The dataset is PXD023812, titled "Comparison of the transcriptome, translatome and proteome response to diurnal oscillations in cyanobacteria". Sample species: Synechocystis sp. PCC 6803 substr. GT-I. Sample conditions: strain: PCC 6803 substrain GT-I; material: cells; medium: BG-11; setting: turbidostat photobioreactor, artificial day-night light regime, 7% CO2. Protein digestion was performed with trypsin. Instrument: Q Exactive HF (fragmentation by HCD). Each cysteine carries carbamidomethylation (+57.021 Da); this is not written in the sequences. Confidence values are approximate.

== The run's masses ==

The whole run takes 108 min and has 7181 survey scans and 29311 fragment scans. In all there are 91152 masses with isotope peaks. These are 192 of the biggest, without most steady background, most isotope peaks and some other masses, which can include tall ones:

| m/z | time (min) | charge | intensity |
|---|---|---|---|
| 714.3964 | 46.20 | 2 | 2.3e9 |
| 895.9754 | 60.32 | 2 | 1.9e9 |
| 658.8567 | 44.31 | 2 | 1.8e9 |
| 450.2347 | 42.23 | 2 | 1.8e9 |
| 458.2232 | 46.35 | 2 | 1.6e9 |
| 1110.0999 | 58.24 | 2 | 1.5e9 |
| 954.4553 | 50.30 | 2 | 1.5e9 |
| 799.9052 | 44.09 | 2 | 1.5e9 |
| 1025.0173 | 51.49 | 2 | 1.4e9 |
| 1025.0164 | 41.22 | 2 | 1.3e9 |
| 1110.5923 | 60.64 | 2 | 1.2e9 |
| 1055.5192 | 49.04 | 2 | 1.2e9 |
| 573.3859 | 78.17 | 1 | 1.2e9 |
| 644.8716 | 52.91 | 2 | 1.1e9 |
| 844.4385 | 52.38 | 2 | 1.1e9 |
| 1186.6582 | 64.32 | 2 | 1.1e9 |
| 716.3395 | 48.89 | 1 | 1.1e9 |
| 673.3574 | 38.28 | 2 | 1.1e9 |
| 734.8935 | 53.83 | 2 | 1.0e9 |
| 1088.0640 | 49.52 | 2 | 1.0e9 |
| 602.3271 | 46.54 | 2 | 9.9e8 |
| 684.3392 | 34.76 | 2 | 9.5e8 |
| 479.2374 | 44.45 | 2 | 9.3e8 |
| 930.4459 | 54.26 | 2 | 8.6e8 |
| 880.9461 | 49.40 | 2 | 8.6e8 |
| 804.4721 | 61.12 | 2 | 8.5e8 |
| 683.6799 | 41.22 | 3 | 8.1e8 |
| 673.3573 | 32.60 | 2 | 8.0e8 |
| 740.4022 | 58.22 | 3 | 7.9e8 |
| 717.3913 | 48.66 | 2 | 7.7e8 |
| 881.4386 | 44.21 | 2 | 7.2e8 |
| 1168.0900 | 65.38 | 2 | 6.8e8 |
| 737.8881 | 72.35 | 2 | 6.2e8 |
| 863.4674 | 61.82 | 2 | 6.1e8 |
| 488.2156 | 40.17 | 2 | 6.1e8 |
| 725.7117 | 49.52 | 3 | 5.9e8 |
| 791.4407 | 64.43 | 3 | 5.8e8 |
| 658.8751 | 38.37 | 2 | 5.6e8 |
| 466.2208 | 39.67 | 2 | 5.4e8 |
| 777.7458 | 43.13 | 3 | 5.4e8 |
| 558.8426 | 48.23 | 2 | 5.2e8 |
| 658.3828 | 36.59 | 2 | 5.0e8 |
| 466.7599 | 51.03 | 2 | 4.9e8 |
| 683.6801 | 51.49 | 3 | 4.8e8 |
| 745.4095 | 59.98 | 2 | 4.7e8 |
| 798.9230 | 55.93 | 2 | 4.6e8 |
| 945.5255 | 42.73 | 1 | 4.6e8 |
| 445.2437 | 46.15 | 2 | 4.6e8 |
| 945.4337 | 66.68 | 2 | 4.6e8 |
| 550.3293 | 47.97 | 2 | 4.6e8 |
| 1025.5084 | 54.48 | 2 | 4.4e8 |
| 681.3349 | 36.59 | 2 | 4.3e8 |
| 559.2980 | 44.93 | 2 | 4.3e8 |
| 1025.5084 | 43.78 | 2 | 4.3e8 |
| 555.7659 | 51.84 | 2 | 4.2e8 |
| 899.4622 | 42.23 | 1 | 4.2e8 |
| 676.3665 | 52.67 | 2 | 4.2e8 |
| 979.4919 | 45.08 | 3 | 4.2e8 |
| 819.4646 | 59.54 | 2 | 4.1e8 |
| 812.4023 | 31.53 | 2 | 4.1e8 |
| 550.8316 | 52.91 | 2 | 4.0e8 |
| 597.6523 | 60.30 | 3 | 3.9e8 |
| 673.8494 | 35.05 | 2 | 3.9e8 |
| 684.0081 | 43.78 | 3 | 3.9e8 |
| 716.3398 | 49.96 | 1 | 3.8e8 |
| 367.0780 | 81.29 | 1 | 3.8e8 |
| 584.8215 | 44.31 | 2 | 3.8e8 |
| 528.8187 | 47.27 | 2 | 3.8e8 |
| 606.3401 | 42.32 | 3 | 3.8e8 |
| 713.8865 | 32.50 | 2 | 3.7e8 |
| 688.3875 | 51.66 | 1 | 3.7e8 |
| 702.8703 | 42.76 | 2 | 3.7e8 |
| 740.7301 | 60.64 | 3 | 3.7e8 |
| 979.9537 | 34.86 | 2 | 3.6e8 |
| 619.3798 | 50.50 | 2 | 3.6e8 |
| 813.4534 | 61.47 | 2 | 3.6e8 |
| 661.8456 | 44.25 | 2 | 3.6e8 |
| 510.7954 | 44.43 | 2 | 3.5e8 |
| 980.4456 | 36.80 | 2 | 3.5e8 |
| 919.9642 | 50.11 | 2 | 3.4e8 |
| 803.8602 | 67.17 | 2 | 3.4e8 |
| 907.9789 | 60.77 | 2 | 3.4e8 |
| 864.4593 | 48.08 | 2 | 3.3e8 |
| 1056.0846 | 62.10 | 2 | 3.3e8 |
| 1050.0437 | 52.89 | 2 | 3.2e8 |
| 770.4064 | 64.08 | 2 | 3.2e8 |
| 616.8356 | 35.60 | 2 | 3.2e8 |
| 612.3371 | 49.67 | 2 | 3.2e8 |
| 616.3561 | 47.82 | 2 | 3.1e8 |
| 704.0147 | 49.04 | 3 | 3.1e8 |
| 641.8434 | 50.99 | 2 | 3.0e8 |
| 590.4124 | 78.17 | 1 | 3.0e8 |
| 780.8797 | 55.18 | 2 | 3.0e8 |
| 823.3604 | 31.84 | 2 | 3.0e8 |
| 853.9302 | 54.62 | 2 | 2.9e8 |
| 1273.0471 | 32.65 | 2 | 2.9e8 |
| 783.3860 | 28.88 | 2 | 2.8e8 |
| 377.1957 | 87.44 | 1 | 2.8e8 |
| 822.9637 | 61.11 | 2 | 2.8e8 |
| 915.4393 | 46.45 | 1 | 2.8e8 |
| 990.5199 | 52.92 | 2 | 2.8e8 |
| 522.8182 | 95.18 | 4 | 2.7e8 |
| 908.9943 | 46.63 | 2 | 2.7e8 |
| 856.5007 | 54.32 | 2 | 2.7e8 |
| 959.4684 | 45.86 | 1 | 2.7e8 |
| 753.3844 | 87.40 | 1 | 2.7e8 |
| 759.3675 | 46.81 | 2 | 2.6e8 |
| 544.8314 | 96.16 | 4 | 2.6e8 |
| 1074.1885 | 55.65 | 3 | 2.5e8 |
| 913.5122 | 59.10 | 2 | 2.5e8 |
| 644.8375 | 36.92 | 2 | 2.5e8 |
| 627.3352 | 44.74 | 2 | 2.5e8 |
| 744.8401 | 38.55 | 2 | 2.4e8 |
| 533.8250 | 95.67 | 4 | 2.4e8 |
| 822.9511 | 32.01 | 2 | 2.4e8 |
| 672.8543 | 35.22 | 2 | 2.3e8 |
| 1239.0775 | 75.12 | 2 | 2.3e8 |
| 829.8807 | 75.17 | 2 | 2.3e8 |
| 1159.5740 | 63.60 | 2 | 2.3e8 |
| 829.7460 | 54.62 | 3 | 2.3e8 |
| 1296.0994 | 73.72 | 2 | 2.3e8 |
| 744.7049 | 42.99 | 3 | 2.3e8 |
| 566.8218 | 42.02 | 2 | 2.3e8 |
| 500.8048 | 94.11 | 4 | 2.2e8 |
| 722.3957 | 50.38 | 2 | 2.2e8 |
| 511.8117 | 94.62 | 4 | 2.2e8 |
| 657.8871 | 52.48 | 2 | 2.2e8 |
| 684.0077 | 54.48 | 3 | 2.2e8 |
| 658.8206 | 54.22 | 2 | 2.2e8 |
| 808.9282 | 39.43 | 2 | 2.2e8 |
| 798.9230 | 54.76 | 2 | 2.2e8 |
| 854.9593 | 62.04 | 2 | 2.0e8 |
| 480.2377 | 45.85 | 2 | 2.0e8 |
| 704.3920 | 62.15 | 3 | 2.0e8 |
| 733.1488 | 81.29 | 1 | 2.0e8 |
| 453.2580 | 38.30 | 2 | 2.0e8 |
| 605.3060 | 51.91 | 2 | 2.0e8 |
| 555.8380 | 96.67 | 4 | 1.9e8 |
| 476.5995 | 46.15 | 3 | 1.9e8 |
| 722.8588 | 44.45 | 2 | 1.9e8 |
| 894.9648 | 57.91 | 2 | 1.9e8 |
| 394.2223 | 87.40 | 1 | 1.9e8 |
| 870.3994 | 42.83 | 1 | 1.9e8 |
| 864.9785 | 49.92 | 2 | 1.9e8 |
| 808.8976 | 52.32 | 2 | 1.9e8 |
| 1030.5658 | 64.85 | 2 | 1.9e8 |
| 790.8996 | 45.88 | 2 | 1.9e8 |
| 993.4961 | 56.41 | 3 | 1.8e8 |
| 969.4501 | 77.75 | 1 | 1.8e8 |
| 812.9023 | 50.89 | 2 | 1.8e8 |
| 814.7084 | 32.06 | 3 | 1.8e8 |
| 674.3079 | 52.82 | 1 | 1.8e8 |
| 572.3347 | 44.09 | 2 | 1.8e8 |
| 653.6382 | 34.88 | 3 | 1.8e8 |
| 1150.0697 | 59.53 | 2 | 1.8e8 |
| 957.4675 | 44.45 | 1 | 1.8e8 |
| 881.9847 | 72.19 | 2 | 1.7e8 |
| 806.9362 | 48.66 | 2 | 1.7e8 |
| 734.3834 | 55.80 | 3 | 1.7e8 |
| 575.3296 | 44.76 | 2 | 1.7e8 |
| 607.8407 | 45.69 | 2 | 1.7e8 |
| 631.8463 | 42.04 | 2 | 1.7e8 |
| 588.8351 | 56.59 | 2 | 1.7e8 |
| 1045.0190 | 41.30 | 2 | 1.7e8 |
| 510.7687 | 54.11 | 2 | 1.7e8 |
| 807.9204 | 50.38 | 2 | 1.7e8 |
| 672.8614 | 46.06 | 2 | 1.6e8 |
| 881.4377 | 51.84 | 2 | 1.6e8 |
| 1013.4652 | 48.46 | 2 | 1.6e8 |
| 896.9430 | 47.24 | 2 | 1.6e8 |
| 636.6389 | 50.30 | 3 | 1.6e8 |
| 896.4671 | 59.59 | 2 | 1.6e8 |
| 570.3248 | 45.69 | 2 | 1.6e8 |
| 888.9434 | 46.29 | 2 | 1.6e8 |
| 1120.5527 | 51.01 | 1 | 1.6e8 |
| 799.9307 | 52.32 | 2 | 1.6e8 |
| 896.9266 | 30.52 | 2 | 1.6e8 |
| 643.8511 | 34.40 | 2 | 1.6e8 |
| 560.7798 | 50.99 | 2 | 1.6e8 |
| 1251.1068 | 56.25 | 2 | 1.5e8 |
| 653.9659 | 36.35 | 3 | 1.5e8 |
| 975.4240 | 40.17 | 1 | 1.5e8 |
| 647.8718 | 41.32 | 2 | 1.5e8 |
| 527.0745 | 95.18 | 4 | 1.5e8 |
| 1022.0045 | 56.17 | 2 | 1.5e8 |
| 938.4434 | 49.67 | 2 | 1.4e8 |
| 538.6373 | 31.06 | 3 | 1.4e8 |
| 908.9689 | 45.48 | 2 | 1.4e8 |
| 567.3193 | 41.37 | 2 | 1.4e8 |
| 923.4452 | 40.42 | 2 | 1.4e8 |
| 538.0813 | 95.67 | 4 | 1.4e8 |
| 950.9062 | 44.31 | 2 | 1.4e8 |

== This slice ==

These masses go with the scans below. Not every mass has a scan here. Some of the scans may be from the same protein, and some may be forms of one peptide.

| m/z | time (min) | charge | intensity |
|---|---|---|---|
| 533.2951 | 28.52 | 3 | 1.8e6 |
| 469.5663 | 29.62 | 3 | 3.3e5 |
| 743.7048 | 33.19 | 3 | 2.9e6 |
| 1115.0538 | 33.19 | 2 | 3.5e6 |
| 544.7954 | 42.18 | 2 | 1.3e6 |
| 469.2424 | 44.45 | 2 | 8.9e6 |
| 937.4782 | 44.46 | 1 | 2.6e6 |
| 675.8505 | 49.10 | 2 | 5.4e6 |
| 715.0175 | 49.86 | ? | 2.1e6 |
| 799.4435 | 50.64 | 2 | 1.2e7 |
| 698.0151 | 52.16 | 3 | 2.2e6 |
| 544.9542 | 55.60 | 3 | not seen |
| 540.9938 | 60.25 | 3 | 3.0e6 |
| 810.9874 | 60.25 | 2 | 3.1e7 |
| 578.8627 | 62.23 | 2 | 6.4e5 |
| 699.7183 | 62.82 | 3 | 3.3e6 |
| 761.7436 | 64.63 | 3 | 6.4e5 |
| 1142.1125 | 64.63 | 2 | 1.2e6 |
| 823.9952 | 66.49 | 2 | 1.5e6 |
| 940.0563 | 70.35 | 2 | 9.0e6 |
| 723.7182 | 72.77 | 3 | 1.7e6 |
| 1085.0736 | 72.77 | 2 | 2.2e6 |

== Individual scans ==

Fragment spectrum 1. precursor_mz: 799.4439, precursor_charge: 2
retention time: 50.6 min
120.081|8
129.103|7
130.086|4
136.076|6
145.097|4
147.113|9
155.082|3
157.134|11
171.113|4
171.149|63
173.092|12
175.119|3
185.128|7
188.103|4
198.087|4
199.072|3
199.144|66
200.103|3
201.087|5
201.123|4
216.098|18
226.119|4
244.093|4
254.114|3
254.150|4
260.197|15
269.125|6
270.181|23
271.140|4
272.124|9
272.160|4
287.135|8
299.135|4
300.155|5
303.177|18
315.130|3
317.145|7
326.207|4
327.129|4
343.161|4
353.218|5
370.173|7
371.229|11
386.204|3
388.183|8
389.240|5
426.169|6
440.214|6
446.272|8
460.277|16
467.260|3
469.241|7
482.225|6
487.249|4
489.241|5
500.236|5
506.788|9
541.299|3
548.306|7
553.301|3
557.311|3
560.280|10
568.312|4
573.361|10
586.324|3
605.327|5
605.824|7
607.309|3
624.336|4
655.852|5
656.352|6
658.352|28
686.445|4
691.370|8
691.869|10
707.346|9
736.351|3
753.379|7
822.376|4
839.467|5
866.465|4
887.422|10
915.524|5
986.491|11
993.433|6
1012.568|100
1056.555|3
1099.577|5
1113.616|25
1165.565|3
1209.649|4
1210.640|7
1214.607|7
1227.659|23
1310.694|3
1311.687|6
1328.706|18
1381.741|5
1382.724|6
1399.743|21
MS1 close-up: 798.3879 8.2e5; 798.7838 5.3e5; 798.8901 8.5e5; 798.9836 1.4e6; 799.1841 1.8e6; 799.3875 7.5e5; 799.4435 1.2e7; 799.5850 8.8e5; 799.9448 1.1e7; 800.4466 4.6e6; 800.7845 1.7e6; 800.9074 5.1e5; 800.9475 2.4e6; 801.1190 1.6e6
Proposed peptide: VVATNTPDNLLAELK
How sure: 0.99
From: ABC transporter (sll0489, Q55816)
Identified fragments:
129.10 → y1-H2O
130.09 → y1-NH3
145.10 → int. AT-CO
147.11 → y1
155.08 → int. AT-H2O
157.13 → int. LA-CO
171.11 → int. VA
171.15 → a2
173.09 → int. AT
185.13 → int. LA
188.10 → int. TN-CO
198.09 → int. TN-H2O
199.14 → b2
201.09 → int. AE
216.10 → int. TN
254.15 → int. VAT-H2O
260.20 → y2
269.13 → int. ATN-H2O
270.18 → b3
272.16 → int. VAT
287.14 → int. ATN
299.14 → int. TNT-H2O
317.15 → int. TNT
327.13 → int. PDN
343.16 → int. DNL
353.22 → b4-H2O
371.23 → b4
386.20 → int. VATN
388.18 → int. ATNT
389.24 → y3
440.21 → int. PDNL
460.28 → y4
467.26 → b5-H2O
506.79 → y9²⁺
548.31 → y10-H2O²⁺
553.30 → int. PDNLL
557.31 → y10²⁺
568.31 → b6-H2O
573.36 → y5
586.32 → b6
605.33 → y11-H2O²⁺
605.82 → y11-NH3²⁺
624.34 → int. PDNLLA
655.85 → y12-H2O²⁺
656.35 → y12-H2O²⁺ isotope
686.45 → y6
691.37 → y13-H2O²⁺
691.87 → y13-H2O²⁺ isotope
915.52 → y8
1012.57 → y9
1113.62 → y10
1209.65 → b12
1210.64 → y11-NH3
1227.66 → y11
1310.69 → y12-H2O
1311.69 → y12-NH3
1328.71 → y12
1381.74 → y13-H2O
1382.72 → y13-NH3
1399.74 → y13

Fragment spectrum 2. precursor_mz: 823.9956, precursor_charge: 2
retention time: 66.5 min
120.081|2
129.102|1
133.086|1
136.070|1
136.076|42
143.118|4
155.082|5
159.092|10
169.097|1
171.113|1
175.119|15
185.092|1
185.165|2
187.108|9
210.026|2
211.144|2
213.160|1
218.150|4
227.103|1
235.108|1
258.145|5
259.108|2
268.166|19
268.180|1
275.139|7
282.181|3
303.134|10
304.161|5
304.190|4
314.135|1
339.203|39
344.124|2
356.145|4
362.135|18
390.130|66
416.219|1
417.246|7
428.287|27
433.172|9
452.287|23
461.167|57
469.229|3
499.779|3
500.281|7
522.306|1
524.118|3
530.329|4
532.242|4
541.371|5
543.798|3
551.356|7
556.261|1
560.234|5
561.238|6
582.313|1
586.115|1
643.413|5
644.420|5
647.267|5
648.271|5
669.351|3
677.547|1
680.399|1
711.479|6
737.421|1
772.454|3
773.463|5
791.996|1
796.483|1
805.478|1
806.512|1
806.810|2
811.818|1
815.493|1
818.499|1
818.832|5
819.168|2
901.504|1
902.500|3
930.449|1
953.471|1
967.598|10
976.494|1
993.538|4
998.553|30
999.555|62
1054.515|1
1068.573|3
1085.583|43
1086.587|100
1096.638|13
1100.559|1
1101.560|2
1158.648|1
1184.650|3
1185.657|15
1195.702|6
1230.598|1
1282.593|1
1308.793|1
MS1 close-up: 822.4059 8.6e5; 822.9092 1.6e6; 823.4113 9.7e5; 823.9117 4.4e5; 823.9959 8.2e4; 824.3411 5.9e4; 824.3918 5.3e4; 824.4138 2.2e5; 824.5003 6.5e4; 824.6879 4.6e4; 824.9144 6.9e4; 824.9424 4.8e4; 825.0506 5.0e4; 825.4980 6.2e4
Proposed peptide: (+26)-AGLALVEGAQGLLPLAK
How sure: 0.90
From: Uracil phosphoribosyltransferase (upp, P72753)
Identified fragments:
129.10 → y1-H2O
155.08 → b2
218.15 → y2
268.17 → b3
282.18 → int. PLA
339.20 → b4
428.29 → y4
452.29 → b5
541.37 → y5
551.36 → b6
680.40 → b7
711.48 → y7
737.42 → b8
967.60 → y10
993.54 → b11
1096.64 → y11
1195.70 → y12
1308.79 → y13

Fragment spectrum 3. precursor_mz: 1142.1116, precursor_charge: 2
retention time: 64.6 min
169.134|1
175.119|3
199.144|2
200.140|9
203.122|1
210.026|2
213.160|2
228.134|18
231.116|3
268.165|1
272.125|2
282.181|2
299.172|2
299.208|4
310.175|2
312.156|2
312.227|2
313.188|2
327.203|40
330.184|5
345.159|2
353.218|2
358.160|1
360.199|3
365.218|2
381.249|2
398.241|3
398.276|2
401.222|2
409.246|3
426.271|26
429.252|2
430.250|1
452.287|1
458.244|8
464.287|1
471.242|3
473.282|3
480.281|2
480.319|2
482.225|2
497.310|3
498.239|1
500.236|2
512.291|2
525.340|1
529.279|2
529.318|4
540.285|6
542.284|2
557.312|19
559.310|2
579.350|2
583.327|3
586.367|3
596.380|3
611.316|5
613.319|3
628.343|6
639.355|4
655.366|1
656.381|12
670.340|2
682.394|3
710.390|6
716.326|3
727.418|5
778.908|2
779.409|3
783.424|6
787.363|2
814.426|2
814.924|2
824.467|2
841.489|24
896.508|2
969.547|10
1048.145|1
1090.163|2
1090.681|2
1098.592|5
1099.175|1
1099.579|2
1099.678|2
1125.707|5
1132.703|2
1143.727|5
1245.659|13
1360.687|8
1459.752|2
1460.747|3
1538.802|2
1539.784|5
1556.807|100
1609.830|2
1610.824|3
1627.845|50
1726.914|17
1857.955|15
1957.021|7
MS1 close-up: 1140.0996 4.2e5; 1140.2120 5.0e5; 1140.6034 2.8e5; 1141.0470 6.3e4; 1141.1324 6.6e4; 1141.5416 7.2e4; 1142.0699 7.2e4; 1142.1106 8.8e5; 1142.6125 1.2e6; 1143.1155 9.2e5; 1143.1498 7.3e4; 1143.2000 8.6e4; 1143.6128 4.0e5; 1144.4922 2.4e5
Proposed peptide: NLVVMVAPVDFEQPGTLLNAR
How sure: 0.99
From: Poly(3-hydroxyalkanoate) polymerase subunit PhaC (phaC, P73390)
Identified fragments:
175.12 → y1
199.14 → int. VV
200.14 → a2
203.12 → int. VM-CO
213.16 → int. LV
228.13 → b2
231.12 → int. VM
268.17 → int. VAP
299.17 → int. LNA
299.21 → a3
310.18 → b3-NH3
312.16 → int. PVD
312.23 → int. LVV
327.20 → b3
330.18 → int. VVM
360.20 → y3
398.28 → a4
401.22 → int. VMVA
409.25 → b4-NH3
426.27 → b4
429.25 → int. VVMV
473.28 → y4
529.32 → a5
540.29 → b5-NH3
557.31 → b5
586.37 → y5
639.36 → b6-NH3
656.38 → b6
710.39 → b7-NH3
716.33 → int. PVDFEQ
727.42 → b7
778.91 → y14²⁺
779.41 → y14²⁺ isotope
814.43 → y15²⁺
814.92 → y15²⁺ isotope
824.47 → b8
841.49 → y8
969.55 → y9
1098.59 → y10
1245.66 → y11
1360.69 → y12
1459.75 → y13
1460.75 → y13 isotope
1538.80 → y14-H2O
1539.78 → b14
1556.81 → y14
1609.83 → y15-H2O
1610.82 → y15-NH3
1627.85 → y15
1726.91 → y16
1857.96 → y17
1957.02 → y18

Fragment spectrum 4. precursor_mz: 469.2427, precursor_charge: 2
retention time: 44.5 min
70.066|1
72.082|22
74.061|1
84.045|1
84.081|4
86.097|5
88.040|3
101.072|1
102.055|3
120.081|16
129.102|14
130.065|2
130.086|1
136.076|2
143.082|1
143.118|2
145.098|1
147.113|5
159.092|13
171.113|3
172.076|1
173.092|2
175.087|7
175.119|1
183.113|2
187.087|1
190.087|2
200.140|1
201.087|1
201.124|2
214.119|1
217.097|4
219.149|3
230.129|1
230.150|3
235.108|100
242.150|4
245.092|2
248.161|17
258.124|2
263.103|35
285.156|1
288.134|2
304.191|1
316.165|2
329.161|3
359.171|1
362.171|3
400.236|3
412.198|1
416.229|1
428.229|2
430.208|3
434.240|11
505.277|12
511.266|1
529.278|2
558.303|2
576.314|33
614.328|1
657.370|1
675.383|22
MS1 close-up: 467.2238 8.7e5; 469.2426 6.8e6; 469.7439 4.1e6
Proposed peptide: DFVAAWTK
How sure: 0.99
From: Catalase-peroxidase (katG, P73911)
Identified fragments:
72.08 → imm V
74.06 → imm T
84.08 → imm K-NH3
88.04 → a1
120.08 → imm F
129.10 → y1-H2O
130.09 → y1-NH3
143.08 → int. AA
143.12 → int. VA-CO
147.11 → y1
159.09 → imm W
171.11 → int. VA
230.13 → int. AW-CO
230.15 → y2-H2O
235.11 → a2
242.15 → int. VAA
245.09 → b2-H2O
248.16 → y2
258.12 → int. AW
263.10 → b2
288.13 → int. WT
329.16 → int. AAW
359.17 → int. AWT
362.17 → b3
416.23 → y3-H2O
428.23 → int. VAAW
430.21 → int. AAWT
434.24 → y3
505.28 → y4
558.30 → y5-H2O
576.31 → y5
657.37 → y6-H2O
675.38 → y6

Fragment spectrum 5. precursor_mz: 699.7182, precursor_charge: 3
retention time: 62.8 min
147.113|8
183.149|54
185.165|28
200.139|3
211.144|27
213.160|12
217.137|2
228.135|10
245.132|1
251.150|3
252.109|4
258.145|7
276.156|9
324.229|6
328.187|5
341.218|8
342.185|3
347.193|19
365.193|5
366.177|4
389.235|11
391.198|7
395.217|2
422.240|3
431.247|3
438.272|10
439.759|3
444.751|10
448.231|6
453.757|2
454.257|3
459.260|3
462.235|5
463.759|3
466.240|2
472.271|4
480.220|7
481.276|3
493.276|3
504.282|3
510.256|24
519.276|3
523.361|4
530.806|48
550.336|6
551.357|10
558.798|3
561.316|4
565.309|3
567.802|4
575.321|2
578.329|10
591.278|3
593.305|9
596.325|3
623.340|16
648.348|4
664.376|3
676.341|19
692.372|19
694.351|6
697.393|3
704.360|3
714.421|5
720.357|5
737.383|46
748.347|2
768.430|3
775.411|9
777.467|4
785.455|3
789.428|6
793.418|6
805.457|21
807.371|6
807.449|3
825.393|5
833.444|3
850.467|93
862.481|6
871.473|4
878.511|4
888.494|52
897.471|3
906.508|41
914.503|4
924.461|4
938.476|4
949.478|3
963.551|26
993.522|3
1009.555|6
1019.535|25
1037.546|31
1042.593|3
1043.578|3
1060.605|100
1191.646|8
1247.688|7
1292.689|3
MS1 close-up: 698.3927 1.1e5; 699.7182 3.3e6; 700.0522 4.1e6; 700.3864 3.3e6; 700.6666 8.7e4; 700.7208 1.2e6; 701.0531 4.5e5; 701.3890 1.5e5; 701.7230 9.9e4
Proposed peptide: LVDLHNLTMPILNLYAEK
How sure: 0.99
From: Poly(3-hydroxyalkanoate) polymerase subunit PhaC (phaC, P73390)
Identified fragments:
147.11 → y1
183.15 → int. PI-CO
185.17 → a2
200.14 → int. NL-CO
211.14 → int. PI
213.16 → b2
228.14 → int. NL
251.15 → int. LH
252.11 → int. HN
258.15 → y2-H2O
276.16 → y2
324.23 → int. PIL
328.19 → b3
341.22 → int. ILN
342.19 → int. MPI
347.19 → y3
365.19 → int. LHN
366.18 → int. DLH
391.20 → int. NLY
438.27 → int. PILN
444.75 → b8-H2O²⁺
453.76 → b8²⁺
454.26 → b8²⁺ isotope
462.24 → int. NLYA
466.24 → int. HNLT
480.22 → int. DLHN
504.28 → int. LNLY
510.26 → y4
519.28 → b9²⁺
530.81 → y9²⁺
550.34 → a5
551.36 → int. PILNL
558.80 → b10-H2O²⁺
567.80 → b10²⁺
578.33 → b5
596.33 → y10²⁺
623.34 → y5
664.38 → a6
692.37 → b6
714.42 → int. PILNLY
720.36 → y6-NH3
737.38 → y6
777.47 → a7
805.46 → b7
833.44 → y7-NH3
850.47 → y7
878.51 → a8
888.49 → b8-H2O
906.51 → b8
963.55 → y8
1009.56 → a9
1019.54 → b9-H2O
1037.55 → b9
1042.59 → y9-H2O
1043.58 → y9-NH3
1060.61 → y9
1191.65 → y10
1247.69 → b11
1292.69 → y11

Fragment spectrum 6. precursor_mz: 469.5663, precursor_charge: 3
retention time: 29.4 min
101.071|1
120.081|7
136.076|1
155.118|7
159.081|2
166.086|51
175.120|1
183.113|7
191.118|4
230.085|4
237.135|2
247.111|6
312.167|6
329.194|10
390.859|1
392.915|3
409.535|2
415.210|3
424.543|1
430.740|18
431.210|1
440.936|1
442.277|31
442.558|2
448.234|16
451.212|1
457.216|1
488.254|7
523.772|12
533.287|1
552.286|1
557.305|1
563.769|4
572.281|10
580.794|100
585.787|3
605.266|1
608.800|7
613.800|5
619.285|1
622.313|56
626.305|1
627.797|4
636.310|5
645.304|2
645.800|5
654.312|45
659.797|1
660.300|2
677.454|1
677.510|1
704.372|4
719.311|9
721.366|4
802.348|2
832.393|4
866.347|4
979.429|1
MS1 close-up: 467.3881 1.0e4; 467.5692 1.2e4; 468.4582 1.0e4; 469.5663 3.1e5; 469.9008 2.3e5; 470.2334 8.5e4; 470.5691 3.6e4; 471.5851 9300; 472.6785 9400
Proposed peptide: VM(ox)NADRFDLPRG
How sure: 0.99
From: Catalase-peroxidase (katG, P73911)
Identified fragments:
120.08 → imm F
183.11 → b2-CH4SO
247.11 → b2
312.17 → y3-NH3
329.19 → y3
430.74 → y7²⁺
442.28 → y4
448.23 → precursor-CH4SO³⁺
457.22 → int. NADR
488.25 → y8²⁺
523.77 → y9²⁺
557.31 → y5
572.28 → y10-NH3²⁺
580.79 → y10²⁺
622.31 → y11-CH4SO²⁺
645.30 → y11-H2O²⁺
645.80 → y11-NH3²⁺
654.31 → y11²⁺
704.37 → y6

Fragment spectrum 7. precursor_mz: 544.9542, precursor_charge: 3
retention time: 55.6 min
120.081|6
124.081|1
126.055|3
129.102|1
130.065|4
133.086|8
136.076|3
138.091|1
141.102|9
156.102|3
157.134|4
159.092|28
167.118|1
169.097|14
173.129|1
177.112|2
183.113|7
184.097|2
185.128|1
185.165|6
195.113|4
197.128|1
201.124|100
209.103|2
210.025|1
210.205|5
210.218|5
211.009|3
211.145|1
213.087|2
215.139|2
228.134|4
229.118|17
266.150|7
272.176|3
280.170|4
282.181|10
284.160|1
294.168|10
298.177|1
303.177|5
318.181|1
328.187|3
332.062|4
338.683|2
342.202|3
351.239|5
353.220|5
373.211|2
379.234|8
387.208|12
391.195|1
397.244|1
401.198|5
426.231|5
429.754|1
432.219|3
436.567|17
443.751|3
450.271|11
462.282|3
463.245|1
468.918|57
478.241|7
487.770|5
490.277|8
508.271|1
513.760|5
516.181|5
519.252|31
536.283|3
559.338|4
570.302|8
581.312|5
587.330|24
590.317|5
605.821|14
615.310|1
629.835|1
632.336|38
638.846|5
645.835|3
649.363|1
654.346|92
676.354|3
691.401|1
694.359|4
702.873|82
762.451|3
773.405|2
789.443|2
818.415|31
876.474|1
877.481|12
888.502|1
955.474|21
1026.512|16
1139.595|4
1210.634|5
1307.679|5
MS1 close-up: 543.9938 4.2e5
Proposed peptide: DLPPAIAHWLSERQ
How sure: 0.99
From: Poly(3-hydroxyalkanoate) polymerase subunit PhaC (phaC, P73390)
Identified fragments:
141.10 → int. PA-CO
157.13 → int. AI-CO
159.09 → imm W
167.12 → int. PP-CO
169.10 → int. PA
185.13 → int. AI
195.11 → int. PP
201.12 → a2
209.10 → int. AH
211.15 → int. LP
229.12 → b2
266.15 → int. PPA
282.18 → int. PAI
298.18 → a3
303.18 → y2
353.22 → int. PAIA
379.23 → int. LPPA
401.20 → y6-NH3²⁺
432.22 → y3
436.57 → y11³⁺
450.27 → int. PPAIA
468.92 → y12³⁺
478.24 → y7²⁺
490.28 → int. PAIAH
513.76 → y8²⁺
519.25 → y4
570.30 → y9²⁺
587.33 → int. PPAIAH
605.82 → y10²⁺
615.31 → y5-NH3
632.34 → y5
645.84 → y11-NH3²⁺
654.35 → y11²⁺
676.35 → int. PAIAHW
694.36 → y12-NH3²⁺
702.87 → y12²⁺
818.42 → y6
955.47 → y7
1026.51 → y8
1139.60 → y9
1210.63 → y10
1307.68 → y11

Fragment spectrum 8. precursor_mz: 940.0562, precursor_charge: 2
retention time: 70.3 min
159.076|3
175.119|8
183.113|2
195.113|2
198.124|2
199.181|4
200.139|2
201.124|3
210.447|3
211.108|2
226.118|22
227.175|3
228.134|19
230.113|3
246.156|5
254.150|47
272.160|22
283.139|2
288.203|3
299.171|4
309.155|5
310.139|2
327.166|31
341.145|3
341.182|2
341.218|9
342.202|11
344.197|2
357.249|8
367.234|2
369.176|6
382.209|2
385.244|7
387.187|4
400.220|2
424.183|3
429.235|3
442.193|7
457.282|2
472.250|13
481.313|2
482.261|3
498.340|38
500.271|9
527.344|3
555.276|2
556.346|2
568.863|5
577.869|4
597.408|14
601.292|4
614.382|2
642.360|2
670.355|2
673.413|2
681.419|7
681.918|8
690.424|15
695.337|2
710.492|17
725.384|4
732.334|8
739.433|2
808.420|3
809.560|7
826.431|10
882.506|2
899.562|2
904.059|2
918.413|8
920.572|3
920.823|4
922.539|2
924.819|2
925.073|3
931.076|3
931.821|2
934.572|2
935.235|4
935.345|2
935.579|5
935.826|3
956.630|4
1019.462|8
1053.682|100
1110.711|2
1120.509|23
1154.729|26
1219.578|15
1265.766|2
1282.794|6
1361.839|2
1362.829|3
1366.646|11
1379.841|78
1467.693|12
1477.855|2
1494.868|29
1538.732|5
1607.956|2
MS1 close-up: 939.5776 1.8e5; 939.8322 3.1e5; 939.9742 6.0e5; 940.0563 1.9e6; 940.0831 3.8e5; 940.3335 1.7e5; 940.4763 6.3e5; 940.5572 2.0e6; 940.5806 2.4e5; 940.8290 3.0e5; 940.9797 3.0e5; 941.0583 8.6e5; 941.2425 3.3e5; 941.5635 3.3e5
Proposed peptide: ASLIDPQTPFVIVPILR
How sure: 0.99
From: Uracil phosphoribosyltransferase (upp, P72753)
Identified fragments:
159.08 → b2
175.12 → y1
183.11 → int. SL-H2O
198.12 → int. PQ-CO
199.18 → int. LI-CO
201.12 → int. SL
226.12 → int. PQ
227.18 → int. LI
230.11 → int. QT
254.15 → b3-H2O
272.16 → b3
288.20 → y2
309.16 → int. PQT-H2O
327.17 → int. PQT
341.15 → int. DPQ
342.20 → int. LID
344.20 → int. PFV
357.25 → a4
367.23 → b4-H2O
385.24 → b4
429.24 → int. SLID
442.19 → int. DPQT
457.28 → int. PFVI
481.31 → y4-NH3
482.26 → b5-H2O
498.34 → y4
500.27 → b5
527.34 → y9²⁺
556.35 → int. PFVIV
568.86 → y10-H2O²⁺
577.87 → y10²⁺
597.41 → y5
670.36 → int. PQTPFV
681.42 → y12-H2O²⁺
681.92 → y12-H2O²⁺ isotope
690.42 → y12²⁺
710.49 → y6
725.38 → b7
808.42 → b8-H2O
809.56 → y7
826.43 → b8
956.63 → y8
1053.68 → y9
1154.73 → y10
1265.77 → y11-NH3
1282.79 → y11
1361.84 → y12-H2O
1379.84 → y12
1494.87 → y13
1607.96 → y14

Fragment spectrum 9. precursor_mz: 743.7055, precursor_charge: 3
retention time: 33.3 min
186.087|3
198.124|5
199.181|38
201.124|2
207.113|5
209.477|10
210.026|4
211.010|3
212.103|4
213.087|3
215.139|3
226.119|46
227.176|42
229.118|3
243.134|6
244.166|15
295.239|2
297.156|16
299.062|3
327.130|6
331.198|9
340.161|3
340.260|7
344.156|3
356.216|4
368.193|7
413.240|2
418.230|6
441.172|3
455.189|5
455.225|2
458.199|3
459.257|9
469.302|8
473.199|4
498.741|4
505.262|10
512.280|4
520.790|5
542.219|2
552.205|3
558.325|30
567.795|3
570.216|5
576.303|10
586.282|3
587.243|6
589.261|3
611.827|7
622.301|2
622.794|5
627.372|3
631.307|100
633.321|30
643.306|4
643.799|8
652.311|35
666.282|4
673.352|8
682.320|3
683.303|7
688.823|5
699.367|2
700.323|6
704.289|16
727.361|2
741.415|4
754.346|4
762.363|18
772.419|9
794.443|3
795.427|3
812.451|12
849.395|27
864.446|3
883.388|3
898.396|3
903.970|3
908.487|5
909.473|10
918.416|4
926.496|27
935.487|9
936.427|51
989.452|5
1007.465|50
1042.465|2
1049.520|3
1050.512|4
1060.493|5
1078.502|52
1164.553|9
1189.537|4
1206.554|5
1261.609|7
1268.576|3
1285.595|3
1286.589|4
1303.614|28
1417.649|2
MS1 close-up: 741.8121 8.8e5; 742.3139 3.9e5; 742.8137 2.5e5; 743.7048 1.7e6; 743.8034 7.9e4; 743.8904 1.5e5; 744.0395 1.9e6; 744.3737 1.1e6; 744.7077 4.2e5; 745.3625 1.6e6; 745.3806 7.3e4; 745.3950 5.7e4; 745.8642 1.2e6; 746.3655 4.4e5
Proposed peptide: LLIEGTNANPQAASSEGASSSPK
How sure: 0.99
From: Slr1702 protein (slr1702, P73200)
Identified fragments:
186.09 → int. NA
198.12 → int. PQ-CO
199.18 → a2
212.10 → int. NP
215.14 → int. IE-CO
226.12 → int. PQ
227.18 → b2
243.13 → int. IE
244.17 → y2
297.16 → int. PQA
331.20 → y3
340.16 → int. NPQ
340.26 → b3
344.16 → int. GTNA
356.22 → int. LIE
368.19 → int. PQAA
413.24 → int. LIEG
418.23 → y4
455.23 → int. PQAAS
469.30 → b4
505.26 → y5
576.30 → y6
627.37 → b6
633.32 → y7
643.31 → y14-H2O²⁺
643.80 → y14-NH3²⁺
652.31 → y14²⁺
700.32 → y15-H2O²⁺
741.42 → b7
762.36 → y8
794.44 → b8-H2O
795.43 → b8-NH3
812.45 → b8
849.40 → y9
908.49 → b9-H2O
909.47 → b9-NH3
918.42 → y10-H2O
926.50 → b9
936.43 → y10
989.45 → y11-H2O
1007.47 → y11
1060.49 → y12-H2O
1078.50 → y12
1189.54 → y13-NH3
1206.55 → y13
1285.60 → y14-H2O
1286.59 → y14-NH3
1303.61 → y14
1417.65 → y15

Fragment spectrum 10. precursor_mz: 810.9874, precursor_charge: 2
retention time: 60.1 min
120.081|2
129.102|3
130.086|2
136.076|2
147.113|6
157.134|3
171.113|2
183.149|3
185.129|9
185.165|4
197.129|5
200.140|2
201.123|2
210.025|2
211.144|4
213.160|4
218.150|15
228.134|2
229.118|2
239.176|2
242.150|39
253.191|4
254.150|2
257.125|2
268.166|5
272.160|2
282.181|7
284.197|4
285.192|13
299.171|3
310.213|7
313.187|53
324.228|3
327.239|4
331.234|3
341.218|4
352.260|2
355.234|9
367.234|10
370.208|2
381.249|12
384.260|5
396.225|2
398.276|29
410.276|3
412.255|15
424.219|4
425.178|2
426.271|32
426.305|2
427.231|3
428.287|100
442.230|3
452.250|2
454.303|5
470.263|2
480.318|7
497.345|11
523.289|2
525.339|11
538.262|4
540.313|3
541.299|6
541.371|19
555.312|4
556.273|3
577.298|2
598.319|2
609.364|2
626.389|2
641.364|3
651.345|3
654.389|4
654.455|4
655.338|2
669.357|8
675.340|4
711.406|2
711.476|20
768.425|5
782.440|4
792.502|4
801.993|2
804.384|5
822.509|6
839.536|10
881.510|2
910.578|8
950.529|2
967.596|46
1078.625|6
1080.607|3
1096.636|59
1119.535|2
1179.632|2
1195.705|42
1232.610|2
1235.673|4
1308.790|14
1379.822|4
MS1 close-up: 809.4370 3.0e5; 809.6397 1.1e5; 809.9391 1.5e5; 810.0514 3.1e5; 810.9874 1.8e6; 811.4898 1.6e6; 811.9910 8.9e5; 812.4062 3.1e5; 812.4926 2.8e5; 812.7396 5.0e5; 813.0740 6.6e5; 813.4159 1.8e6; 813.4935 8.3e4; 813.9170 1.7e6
Relative to scan 2, the neutral mass is about 26.02 Da lighter. Recurring here: that scan's y2, y4, y5, y7, y10, y11, y12 and y13. Shifted by that mass: that scan's b3 to 242.15, b4 to 313.19, b5 to 426.27, b6 to 525.34, b7 to 654.39.
Proposed peptide: AGLALVEGAQGLLPLAK
How sure: 0.99
From: Uracil phosphoribosyltransferase (upp, P72753)
Identified fragments:
129.10 → y1-H2O
130.09 → y1-NH3
147.11 → y1
157.13 → int. LA-CO
171.11 → int. GL
183.15 → int. LP-CO
185.13 → int. LA
185.17 → int. LV-CO
200.14 → y2-H2O
201.12 → y2-NH3
211.14 → int. LP
213.16 → int. LV
218.15 → y2
229.12 → int. VE
242.15 → b3
257.13 → int. GAQ
282.18 → int. PLA
284.20 → int. ALV
285.19 → a4
299.17 → int. QGL
313.19 → b4
324.23 → int. LLP
331.23 → y3
355.23 → int. GLAL
370.21 → int. AQGL
381.25 → int. GLLP
398.28 → a5
410.28 → y4-H2O
412.26 → int. QGLL
426.27 → b5
428.29 → y4
497.35 → a6
525.34 → b6
540.31 → y11-NH3²⁺
541.37 → y5
626.39 → a7
654.39 → b7
654.46 → y6
711.41 → b8
711.48 → y7
782.44 → b9
822.51 → y8-NH3
839.54 → y8
910.58 → y9
967.60 → y10
1078.63 → y11-H2O
1080.61 → b12
1096.64 → y11
1195.71 → y12
1308.79 → y13
1379.82 → y14

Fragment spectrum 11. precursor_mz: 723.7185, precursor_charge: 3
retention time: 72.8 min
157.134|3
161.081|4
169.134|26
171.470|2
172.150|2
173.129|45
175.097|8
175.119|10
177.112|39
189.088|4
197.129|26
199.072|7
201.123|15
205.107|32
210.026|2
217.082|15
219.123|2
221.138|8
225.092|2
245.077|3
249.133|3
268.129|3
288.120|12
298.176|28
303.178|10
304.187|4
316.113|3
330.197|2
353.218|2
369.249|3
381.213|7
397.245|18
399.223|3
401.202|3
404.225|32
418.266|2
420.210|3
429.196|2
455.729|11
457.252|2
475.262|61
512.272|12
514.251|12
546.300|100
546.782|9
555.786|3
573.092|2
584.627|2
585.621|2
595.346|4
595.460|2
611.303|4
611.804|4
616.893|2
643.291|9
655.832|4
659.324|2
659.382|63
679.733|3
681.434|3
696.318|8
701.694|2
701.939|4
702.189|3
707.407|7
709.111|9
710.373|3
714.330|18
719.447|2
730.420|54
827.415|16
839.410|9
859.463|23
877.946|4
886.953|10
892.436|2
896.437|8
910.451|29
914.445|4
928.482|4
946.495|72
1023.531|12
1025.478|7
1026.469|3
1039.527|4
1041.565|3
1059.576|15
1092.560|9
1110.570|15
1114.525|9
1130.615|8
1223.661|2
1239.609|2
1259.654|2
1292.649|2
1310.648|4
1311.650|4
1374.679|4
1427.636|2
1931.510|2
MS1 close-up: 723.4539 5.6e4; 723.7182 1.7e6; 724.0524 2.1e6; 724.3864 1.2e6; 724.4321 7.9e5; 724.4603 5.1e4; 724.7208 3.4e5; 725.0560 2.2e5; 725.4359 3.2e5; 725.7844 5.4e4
Proposed peptide: SLPVPSTIDEAISEAIAATQR
How sure: 0.99
From: Slr1702 protein (slr1702, P73200)
Identified fragments:
169.13 → int. PV-CO
173.13 → a2
175.12 → y1
189.09 → int. ST
197.13 → int. PV
199.07 → int. SE-H2O
201.12 → b2
217.08 → int. SE
245.08 → int. DE
288.12 → int. SEA
298.18 → b3
303.18 → y2
316.11 → int. DEA
330.20 → y6²⁺
369.25 → a4
381.21 → int. PVPS
397.25 → b4
399.22 → int. PSTI
401.20 → int. EAIS
404.23 → y3
429.20 → int. IDEA
457.25 → y4-H2O
475.26 → y4
514.25 → int. PSTID
546.30 → y5
595.35 → int. PVPSTI
643.29 → int. PSTIDE
659.38 → y6
730.42 → y7
859.46 → y8
877.95 → y17-H2O²⁺
886.95 → y17²⁺
928.48 → y9-H2O
946.50 → y9
1039.53 → b10
1041.57 → y20²⁺
1059.58 → y10
1092.56 → b11-H2O
1110.57 → b11
1130.62 → y11
1223.66 → b12
1259.65 → y12
1374.68 → y13

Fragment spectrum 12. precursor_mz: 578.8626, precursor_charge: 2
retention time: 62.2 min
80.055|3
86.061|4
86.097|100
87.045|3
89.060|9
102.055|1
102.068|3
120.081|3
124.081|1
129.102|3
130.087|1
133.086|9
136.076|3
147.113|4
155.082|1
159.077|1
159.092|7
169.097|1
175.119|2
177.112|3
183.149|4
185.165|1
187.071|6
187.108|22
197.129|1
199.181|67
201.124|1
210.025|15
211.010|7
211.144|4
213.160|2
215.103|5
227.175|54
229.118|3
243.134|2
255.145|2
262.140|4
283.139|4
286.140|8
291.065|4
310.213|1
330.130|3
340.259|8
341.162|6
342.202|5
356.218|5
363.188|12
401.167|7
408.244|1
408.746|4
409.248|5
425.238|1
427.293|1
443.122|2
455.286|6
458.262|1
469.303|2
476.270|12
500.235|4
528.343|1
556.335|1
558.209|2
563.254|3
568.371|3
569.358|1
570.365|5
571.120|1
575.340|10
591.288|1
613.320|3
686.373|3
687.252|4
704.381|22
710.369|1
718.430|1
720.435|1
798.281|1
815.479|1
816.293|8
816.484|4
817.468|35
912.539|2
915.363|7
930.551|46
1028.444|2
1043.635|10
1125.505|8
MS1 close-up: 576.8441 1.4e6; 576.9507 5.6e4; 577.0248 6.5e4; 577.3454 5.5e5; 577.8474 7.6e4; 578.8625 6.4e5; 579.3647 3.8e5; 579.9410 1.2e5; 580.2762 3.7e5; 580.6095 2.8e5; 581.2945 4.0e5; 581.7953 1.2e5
Proposed peptide: ILLLEVLTDK
How sure: 0.99
From: Amidase enhancer (lytB, Q55763)
Identified fragments:
86.10 → imm L/I
102.06 → imm E
129.10 → y1-H2O
130.09 → y1-NH3
147.11 → y1
185.17 → int. VL-CO
199.18 → a2
201.12 → int. EV-CO
213.16 → int. VL
227.18 → b2
229.12 → int. EV
243.13 → int. LE
262.14 → y2
340.26 → b3
342.20 → int. LEV
356.22 → int. LLE
363.19 → y3
455.29 → int. LLEV
458.26 → y4-H2O
469.30 → int. LLLE
476.27 → y4
575.34 → y5
686.37 → y6-H2O
704.38 → y6
817.47 → y7
912.54 → y8-H2O
930.55 → y8
1043.64 → y9

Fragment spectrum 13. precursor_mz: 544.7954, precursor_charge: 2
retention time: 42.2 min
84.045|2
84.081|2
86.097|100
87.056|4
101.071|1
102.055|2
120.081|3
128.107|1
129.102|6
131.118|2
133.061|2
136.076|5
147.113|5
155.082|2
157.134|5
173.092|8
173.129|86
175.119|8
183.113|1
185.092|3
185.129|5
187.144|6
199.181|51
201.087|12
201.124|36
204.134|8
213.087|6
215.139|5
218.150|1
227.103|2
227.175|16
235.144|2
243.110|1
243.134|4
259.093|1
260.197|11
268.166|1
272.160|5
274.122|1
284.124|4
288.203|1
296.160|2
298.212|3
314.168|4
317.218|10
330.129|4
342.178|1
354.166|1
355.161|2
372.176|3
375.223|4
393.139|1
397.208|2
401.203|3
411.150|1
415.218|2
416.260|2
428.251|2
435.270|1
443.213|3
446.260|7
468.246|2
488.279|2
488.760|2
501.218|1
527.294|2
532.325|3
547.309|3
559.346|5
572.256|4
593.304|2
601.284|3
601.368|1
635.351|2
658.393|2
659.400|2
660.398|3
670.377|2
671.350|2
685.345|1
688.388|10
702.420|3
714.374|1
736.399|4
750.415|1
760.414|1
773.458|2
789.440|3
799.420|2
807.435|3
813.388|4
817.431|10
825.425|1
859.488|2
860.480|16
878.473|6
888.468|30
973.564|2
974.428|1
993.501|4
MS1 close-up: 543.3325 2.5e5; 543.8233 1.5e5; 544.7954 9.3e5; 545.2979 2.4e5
Proposed peptide: SLAEELELGK
How sure: 0.99
From: Precorrin methylase (cbiH, P72862)
Identified fragments:
84.05 → imm E-H2O
84.08 → imm K-NH3
86.10 → imm L/I
102.06 → imm E
129.10 → y1-H2O
147.11 → y1
157.13 → int. LA-CO
173.09 → int. AE-CO
173.13 → a2
183.11 → b2-H2O
185.13 → int. LA
201.09 → int. AE
201.12 → b2
204.13 → y2
215.14 → int. EL-CO
243.13 → int. EL
259.09 → int. EE
272.16 → b3
317.22 → y3
330.13 → int. AEE
354.17 → int. EEL-H2O
372.18 → int. EEL
401.20 → b4
428.25 → y4-H2O
443.21 → int. LAEE
446.26 → y4
501.22 → int. EELE
559.35 → y5
670.38 → y6-H2O
688.39 → y6
799.42 → y7-H2O
817.43 → y7
888.47 → y8

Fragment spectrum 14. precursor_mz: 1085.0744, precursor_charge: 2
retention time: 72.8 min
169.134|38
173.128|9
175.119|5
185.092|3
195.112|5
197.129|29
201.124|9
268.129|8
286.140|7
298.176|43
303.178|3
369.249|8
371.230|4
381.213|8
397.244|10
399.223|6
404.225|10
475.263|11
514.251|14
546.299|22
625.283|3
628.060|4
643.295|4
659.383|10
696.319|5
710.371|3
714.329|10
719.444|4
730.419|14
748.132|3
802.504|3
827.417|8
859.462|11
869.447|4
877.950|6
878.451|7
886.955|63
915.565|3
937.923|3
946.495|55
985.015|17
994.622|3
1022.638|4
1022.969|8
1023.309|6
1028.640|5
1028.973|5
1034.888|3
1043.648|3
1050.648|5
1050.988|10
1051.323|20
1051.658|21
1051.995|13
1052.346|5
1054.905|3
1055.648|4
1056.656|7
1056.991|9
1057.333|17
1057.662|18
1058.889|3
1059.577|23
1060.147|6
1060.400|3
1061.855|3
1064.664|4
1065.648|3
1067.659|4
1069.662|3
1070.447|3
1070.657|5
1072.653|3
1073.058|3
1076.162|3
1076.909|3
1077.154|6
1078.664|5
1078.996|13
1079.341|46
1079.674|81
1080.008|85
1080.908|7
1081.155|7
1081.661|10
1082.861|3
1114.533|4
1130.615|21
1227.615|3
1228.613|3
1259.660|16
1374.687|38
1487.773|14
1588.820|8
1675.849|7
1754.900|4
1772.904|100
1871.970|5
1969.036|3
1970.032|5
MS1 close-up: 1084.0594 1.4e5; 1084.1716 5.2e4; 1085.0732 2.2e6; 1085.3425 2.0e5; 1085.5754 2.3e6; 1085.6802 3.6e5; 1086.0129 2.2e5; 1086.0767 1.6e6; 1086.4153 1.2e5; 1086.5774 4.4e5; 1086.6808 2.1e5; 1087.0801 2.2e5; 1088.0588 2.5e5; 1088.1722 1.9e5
Same neutral mass as scan 11, in a different charge state and at about the same time. Recurring here: that scan's y7, y8, y9, y10, y11, y12, y13 and y17²⁺.
Proposed peptide: SLPVPSTIDEAISEAIAATQR
How sure: 0.99
From: Slr1702 protein (slr1702, P73200)
Identified fragments:
169.13 → int. PV-CO
173.13 → a2
175.12 → y1
185.09 → int. PS
197.13 → int. PV
201.12 → b2
268.13 → int. PST-H2O
286.14 → int. PST
298.18 → b3
303.18 → y2
369.25 → a4
381.21 → int. PVPS
397.24 → b4
399.22 → int. PSTI
404.23 → y3
475.26 → y4
514.25 → int. PSTID
546.30 → y5
643.30 → int. PSTIDE
659.38 → y6
730.42 → y7
859.46 → y8
877.95 → y17-H2O²⁺
878.45 → y17-H2O²⁺ isotope
886.96 → y17²⁺
946.50 → y9
985.02 → y19²⁺
1059.58 → y10
1130.62 → y11
1259.66 → y12
1374.69 → y13
1487.77 → y14
1588.82 → y15
1675.85 → y16
1754.90 → y17-H2O
1772.90 → y17
1871.97 → y18
1969.04 → y19
1970.03 → y19 isotope

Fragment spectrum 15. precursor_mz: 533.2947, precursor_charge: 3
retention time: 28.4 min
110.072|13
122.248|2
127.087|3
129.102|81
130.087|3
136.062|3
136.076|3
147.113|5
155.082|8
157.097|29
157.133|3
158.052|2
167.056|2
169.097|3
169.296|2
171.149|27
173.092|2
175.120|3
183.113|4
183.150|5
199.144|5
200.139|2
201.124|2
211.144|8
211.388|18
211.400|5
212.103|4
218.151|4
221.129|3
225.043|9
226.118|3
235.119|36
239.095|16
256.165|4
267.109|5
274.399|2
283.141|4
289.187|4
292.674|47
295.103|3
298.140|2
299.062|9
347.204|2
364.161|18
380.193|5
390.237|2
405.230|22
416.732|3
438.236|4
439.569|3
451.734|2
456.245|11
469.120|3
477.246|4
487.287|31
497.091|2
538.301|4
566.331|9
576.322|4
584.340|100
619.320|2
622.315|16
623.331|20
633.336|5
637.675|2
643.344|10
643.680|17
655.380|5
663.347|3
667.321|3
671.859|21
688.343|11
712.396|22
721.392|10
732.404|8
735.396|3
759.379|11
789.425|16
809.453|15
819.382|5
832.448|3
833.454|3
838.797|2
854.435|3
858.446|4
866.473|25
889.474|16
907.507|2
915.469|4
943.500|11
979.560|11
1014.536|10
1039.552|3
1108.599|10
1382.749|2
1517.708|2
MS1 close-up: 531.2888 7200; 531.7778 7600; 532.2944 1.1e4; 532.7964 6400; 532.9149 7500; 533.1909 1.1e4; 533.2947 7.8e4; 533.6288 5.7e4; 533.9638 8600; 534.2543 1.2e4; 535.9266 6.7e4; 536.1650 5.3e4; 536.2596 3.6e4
Proposed peptide: GVVPHEIGPGAPPTAAK
How sure: 0.99
From: Amidase enhancer (lytB, Q55763)
Identified fragments:
110.07 → imm H
127.09 → int. GP-CO
129.10 → a2
130.09 → y1-NH3
147.11 → y1
155.08 → int. GP
157.10 → b2
169.10 → int. AP
173.09 → int. TA
200.14 → y2-H2O
201.12 → y2-NH3
212.10 → int. GPG
218.15 → y2
226.12 → int. PGA
235.12 → int. PH
256.17 → b3
267.11 → int. HE
283.14 → int. GPGA
289.19 → y3
292.67 → y6²⁺
364.16 → int. PHE
380.19 → int. HEI
390.24 → y4
405.23 → y9²⁺
438.24 → int. PPTAA
477.25 → int. PHEI
487.29 → y5
566.33 → y6-H2O
584.34 → y6
619.32 → b6
623.33 → y13²⁺
655.38 → y7
663.35 → y14-NH3²⁺
671.86 → y14²⁺
712.40 → y8
721.39 → y15²⁺
732.40 → b7
789.43 → b8
809.45 → y9
866.47 → y10
943.50 → b10
979.56 → y11
1014.54 → b11
1108.60 → y12
Likely co-fragmented peptide: VVDSLGRPIDGKGPISSTATR, 4+, precursor 532.29. Ions: y1 175.12, b2 199.14, y3 347.20, y6 622.32, y7 735.40, y8 832.45, y9 889.47

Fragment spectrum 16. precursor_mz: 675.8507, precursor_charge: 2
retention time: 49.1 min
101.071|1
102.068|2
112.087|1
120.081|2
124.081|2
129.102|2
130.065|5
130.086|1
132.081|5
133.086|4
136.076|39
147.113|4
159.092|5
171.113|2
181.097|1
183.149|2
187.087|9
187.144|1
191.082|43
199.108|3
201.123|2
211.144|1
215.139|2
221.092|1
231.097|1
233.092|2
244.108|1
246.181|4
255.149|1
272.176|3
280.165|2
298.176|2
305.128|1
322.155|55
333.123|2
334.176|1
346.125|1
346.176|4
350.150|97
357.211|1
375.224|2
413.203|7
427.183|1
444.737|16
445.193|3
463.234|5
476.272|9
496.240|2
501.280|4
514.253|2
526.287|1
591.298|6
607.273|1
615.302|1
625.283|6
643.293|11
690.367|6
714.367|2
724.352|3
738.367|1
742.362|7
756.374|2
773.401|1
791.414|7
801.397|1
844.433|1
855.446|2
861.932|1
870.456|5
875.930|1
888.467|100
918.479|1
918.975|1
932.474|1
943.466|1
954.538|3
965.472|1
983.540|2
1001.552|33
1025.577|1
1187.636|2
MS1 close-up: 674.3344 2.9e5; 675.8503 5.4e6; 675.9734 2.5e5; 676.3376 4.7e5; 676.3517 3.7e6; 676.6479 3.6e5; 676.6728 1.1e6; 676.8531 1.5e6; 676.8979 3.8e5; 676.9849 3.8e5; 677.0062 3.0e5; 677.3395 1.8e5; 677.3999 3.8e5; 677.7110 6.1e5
Proposed peptide: YWLPTVDTEVK
How sure: 0.99
From: Uracil phosphoribosyltransferase (upp, P72753)
Identified fragments:
129.10 → y1-H2O
130.09 → y1-NH3
136.08 → imm Y
147.11 → y1
159.09 → imm W
171.11 → int. PT-CO
181.10 → int. PT-H2O
183.15 → int. LP-CO
199.11 → int. PT
201.12 → int. TV
211.14 → int. LP
231.10 → int. TE
246.18 → y2
280.17 → int. PTV-H2O
298.18 → int. PTV
322.16 → a2
346.13 → int. DTE
350.15 → b2
357.21 → y3-H2O
375.22 → y3
413.20 → int. PTVD
444.74 → y8²⁺
445.19 → int. VDTE
463.23 → b3
476.27 → y4
501.28 → y9²⁺
514.25 → int. PTVDT
591.30 → y5
643.29 → int. PTVDTE
690.37 → y6
773.40 → y7-H2O
791.41 → y7
870.46 → y8-H2O
888.47 → y8
983.54 → y9-H2O
1001.55 → y9
1187.64 → y10

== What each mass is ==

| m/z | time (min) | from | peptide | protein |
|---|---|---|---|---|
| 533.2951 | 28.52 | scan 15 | GVVPHEIGPGAPPTAAK | lytB |
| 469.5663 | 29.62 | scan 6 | VM(ox)NADRFDLPRG | katG |
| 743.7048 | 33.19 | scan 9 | LLIEGTNANPQAASSEGASSSPK | Slr1702 protein (P73200) |
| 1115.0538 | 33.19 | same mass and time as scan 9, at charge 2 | LLIEGTNANPQAASSEGASSSPK | Slr1702 protein (P73200) |
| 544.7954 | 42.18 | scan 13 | SLAEELELGK | cbiH |
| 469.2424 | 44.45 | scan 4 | DFVAAWTK | katG |
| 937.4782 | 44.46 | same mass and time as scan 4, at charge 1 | DFVAAWTK | katG |
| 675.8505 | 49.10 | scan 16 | YWLPTVDTEVK | upp |
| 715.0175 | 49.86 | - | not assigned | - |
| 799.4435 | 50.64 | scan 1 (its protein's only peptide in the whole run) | VVATNTPDNLLAELK | ABC transporter (Q55816) (rests on one peptide) |
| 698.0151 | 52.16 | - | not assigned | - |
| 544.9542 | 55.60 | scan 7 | DLPPAIAHWLSERQ | phaC |
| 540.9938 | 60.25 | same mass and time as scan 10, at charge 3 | AGLALVEGAQGLLPLAK | upp |
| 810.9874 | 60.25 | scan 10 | AGLALVEGAQGLLPLAK | upp |
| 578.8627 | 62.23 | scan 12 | ILLLEVLTDK | lytB |
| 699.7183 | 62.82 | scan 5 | LVDLHNLTMPILNLYAEK | phaC |
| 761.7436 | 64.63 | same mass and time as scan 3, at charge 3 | NLVVMVAPVDFEQPGTLLNAR | phaC |
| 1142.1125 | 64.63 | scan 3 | NLVVMVAPVDFEQPGTLLNAR | phaC |
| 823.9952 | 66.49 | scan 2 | (+26)-AGLALVEGAQGLLPLAK | upp |
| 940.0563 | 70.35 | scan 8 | ASLIDPQTPFVIVPILR | upp |
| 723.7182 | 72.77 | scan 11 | SLPVPSTIDEAISEAIAATQR | Slr1702 protein (P73200) |
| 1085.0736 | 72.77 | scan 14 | SLPVPSTIDEAISEAIAATQR | Slr1702 protein (P73200) |

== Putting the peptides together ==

- Scans 2, 8, 10 and 16: 3 peptides of Uracil phosphoribosyltransferase (upp, P72753). These scans cover residues 50-60 and 68-101 of its 216 residues.
- Scans 3, 5 and 7: 3 peptides of Poly(3-hydroxyalkanoate) polymerase subunit PhaC (phaC, P73390). These scans cover residues 183-203, 305-322 and 365-378 of its 378 residues.
- Scans 4 and 6: 2 peptides of Catalase-peroxidase (katG, P73911). These scans cover residues 735-754 of its 754 residues.
- Scans 9, 11 and 14: 2 peptides of Slr1702 protein (slr1702, P73200). These scans cover residues 2-22 and 212-234 of its 251 residues.
- Scans 12 and 15: 2 peptides of Amidase enhancer (lytB, Q55763). These scans cover residues 241-257 and 434-443 of its 535 residues.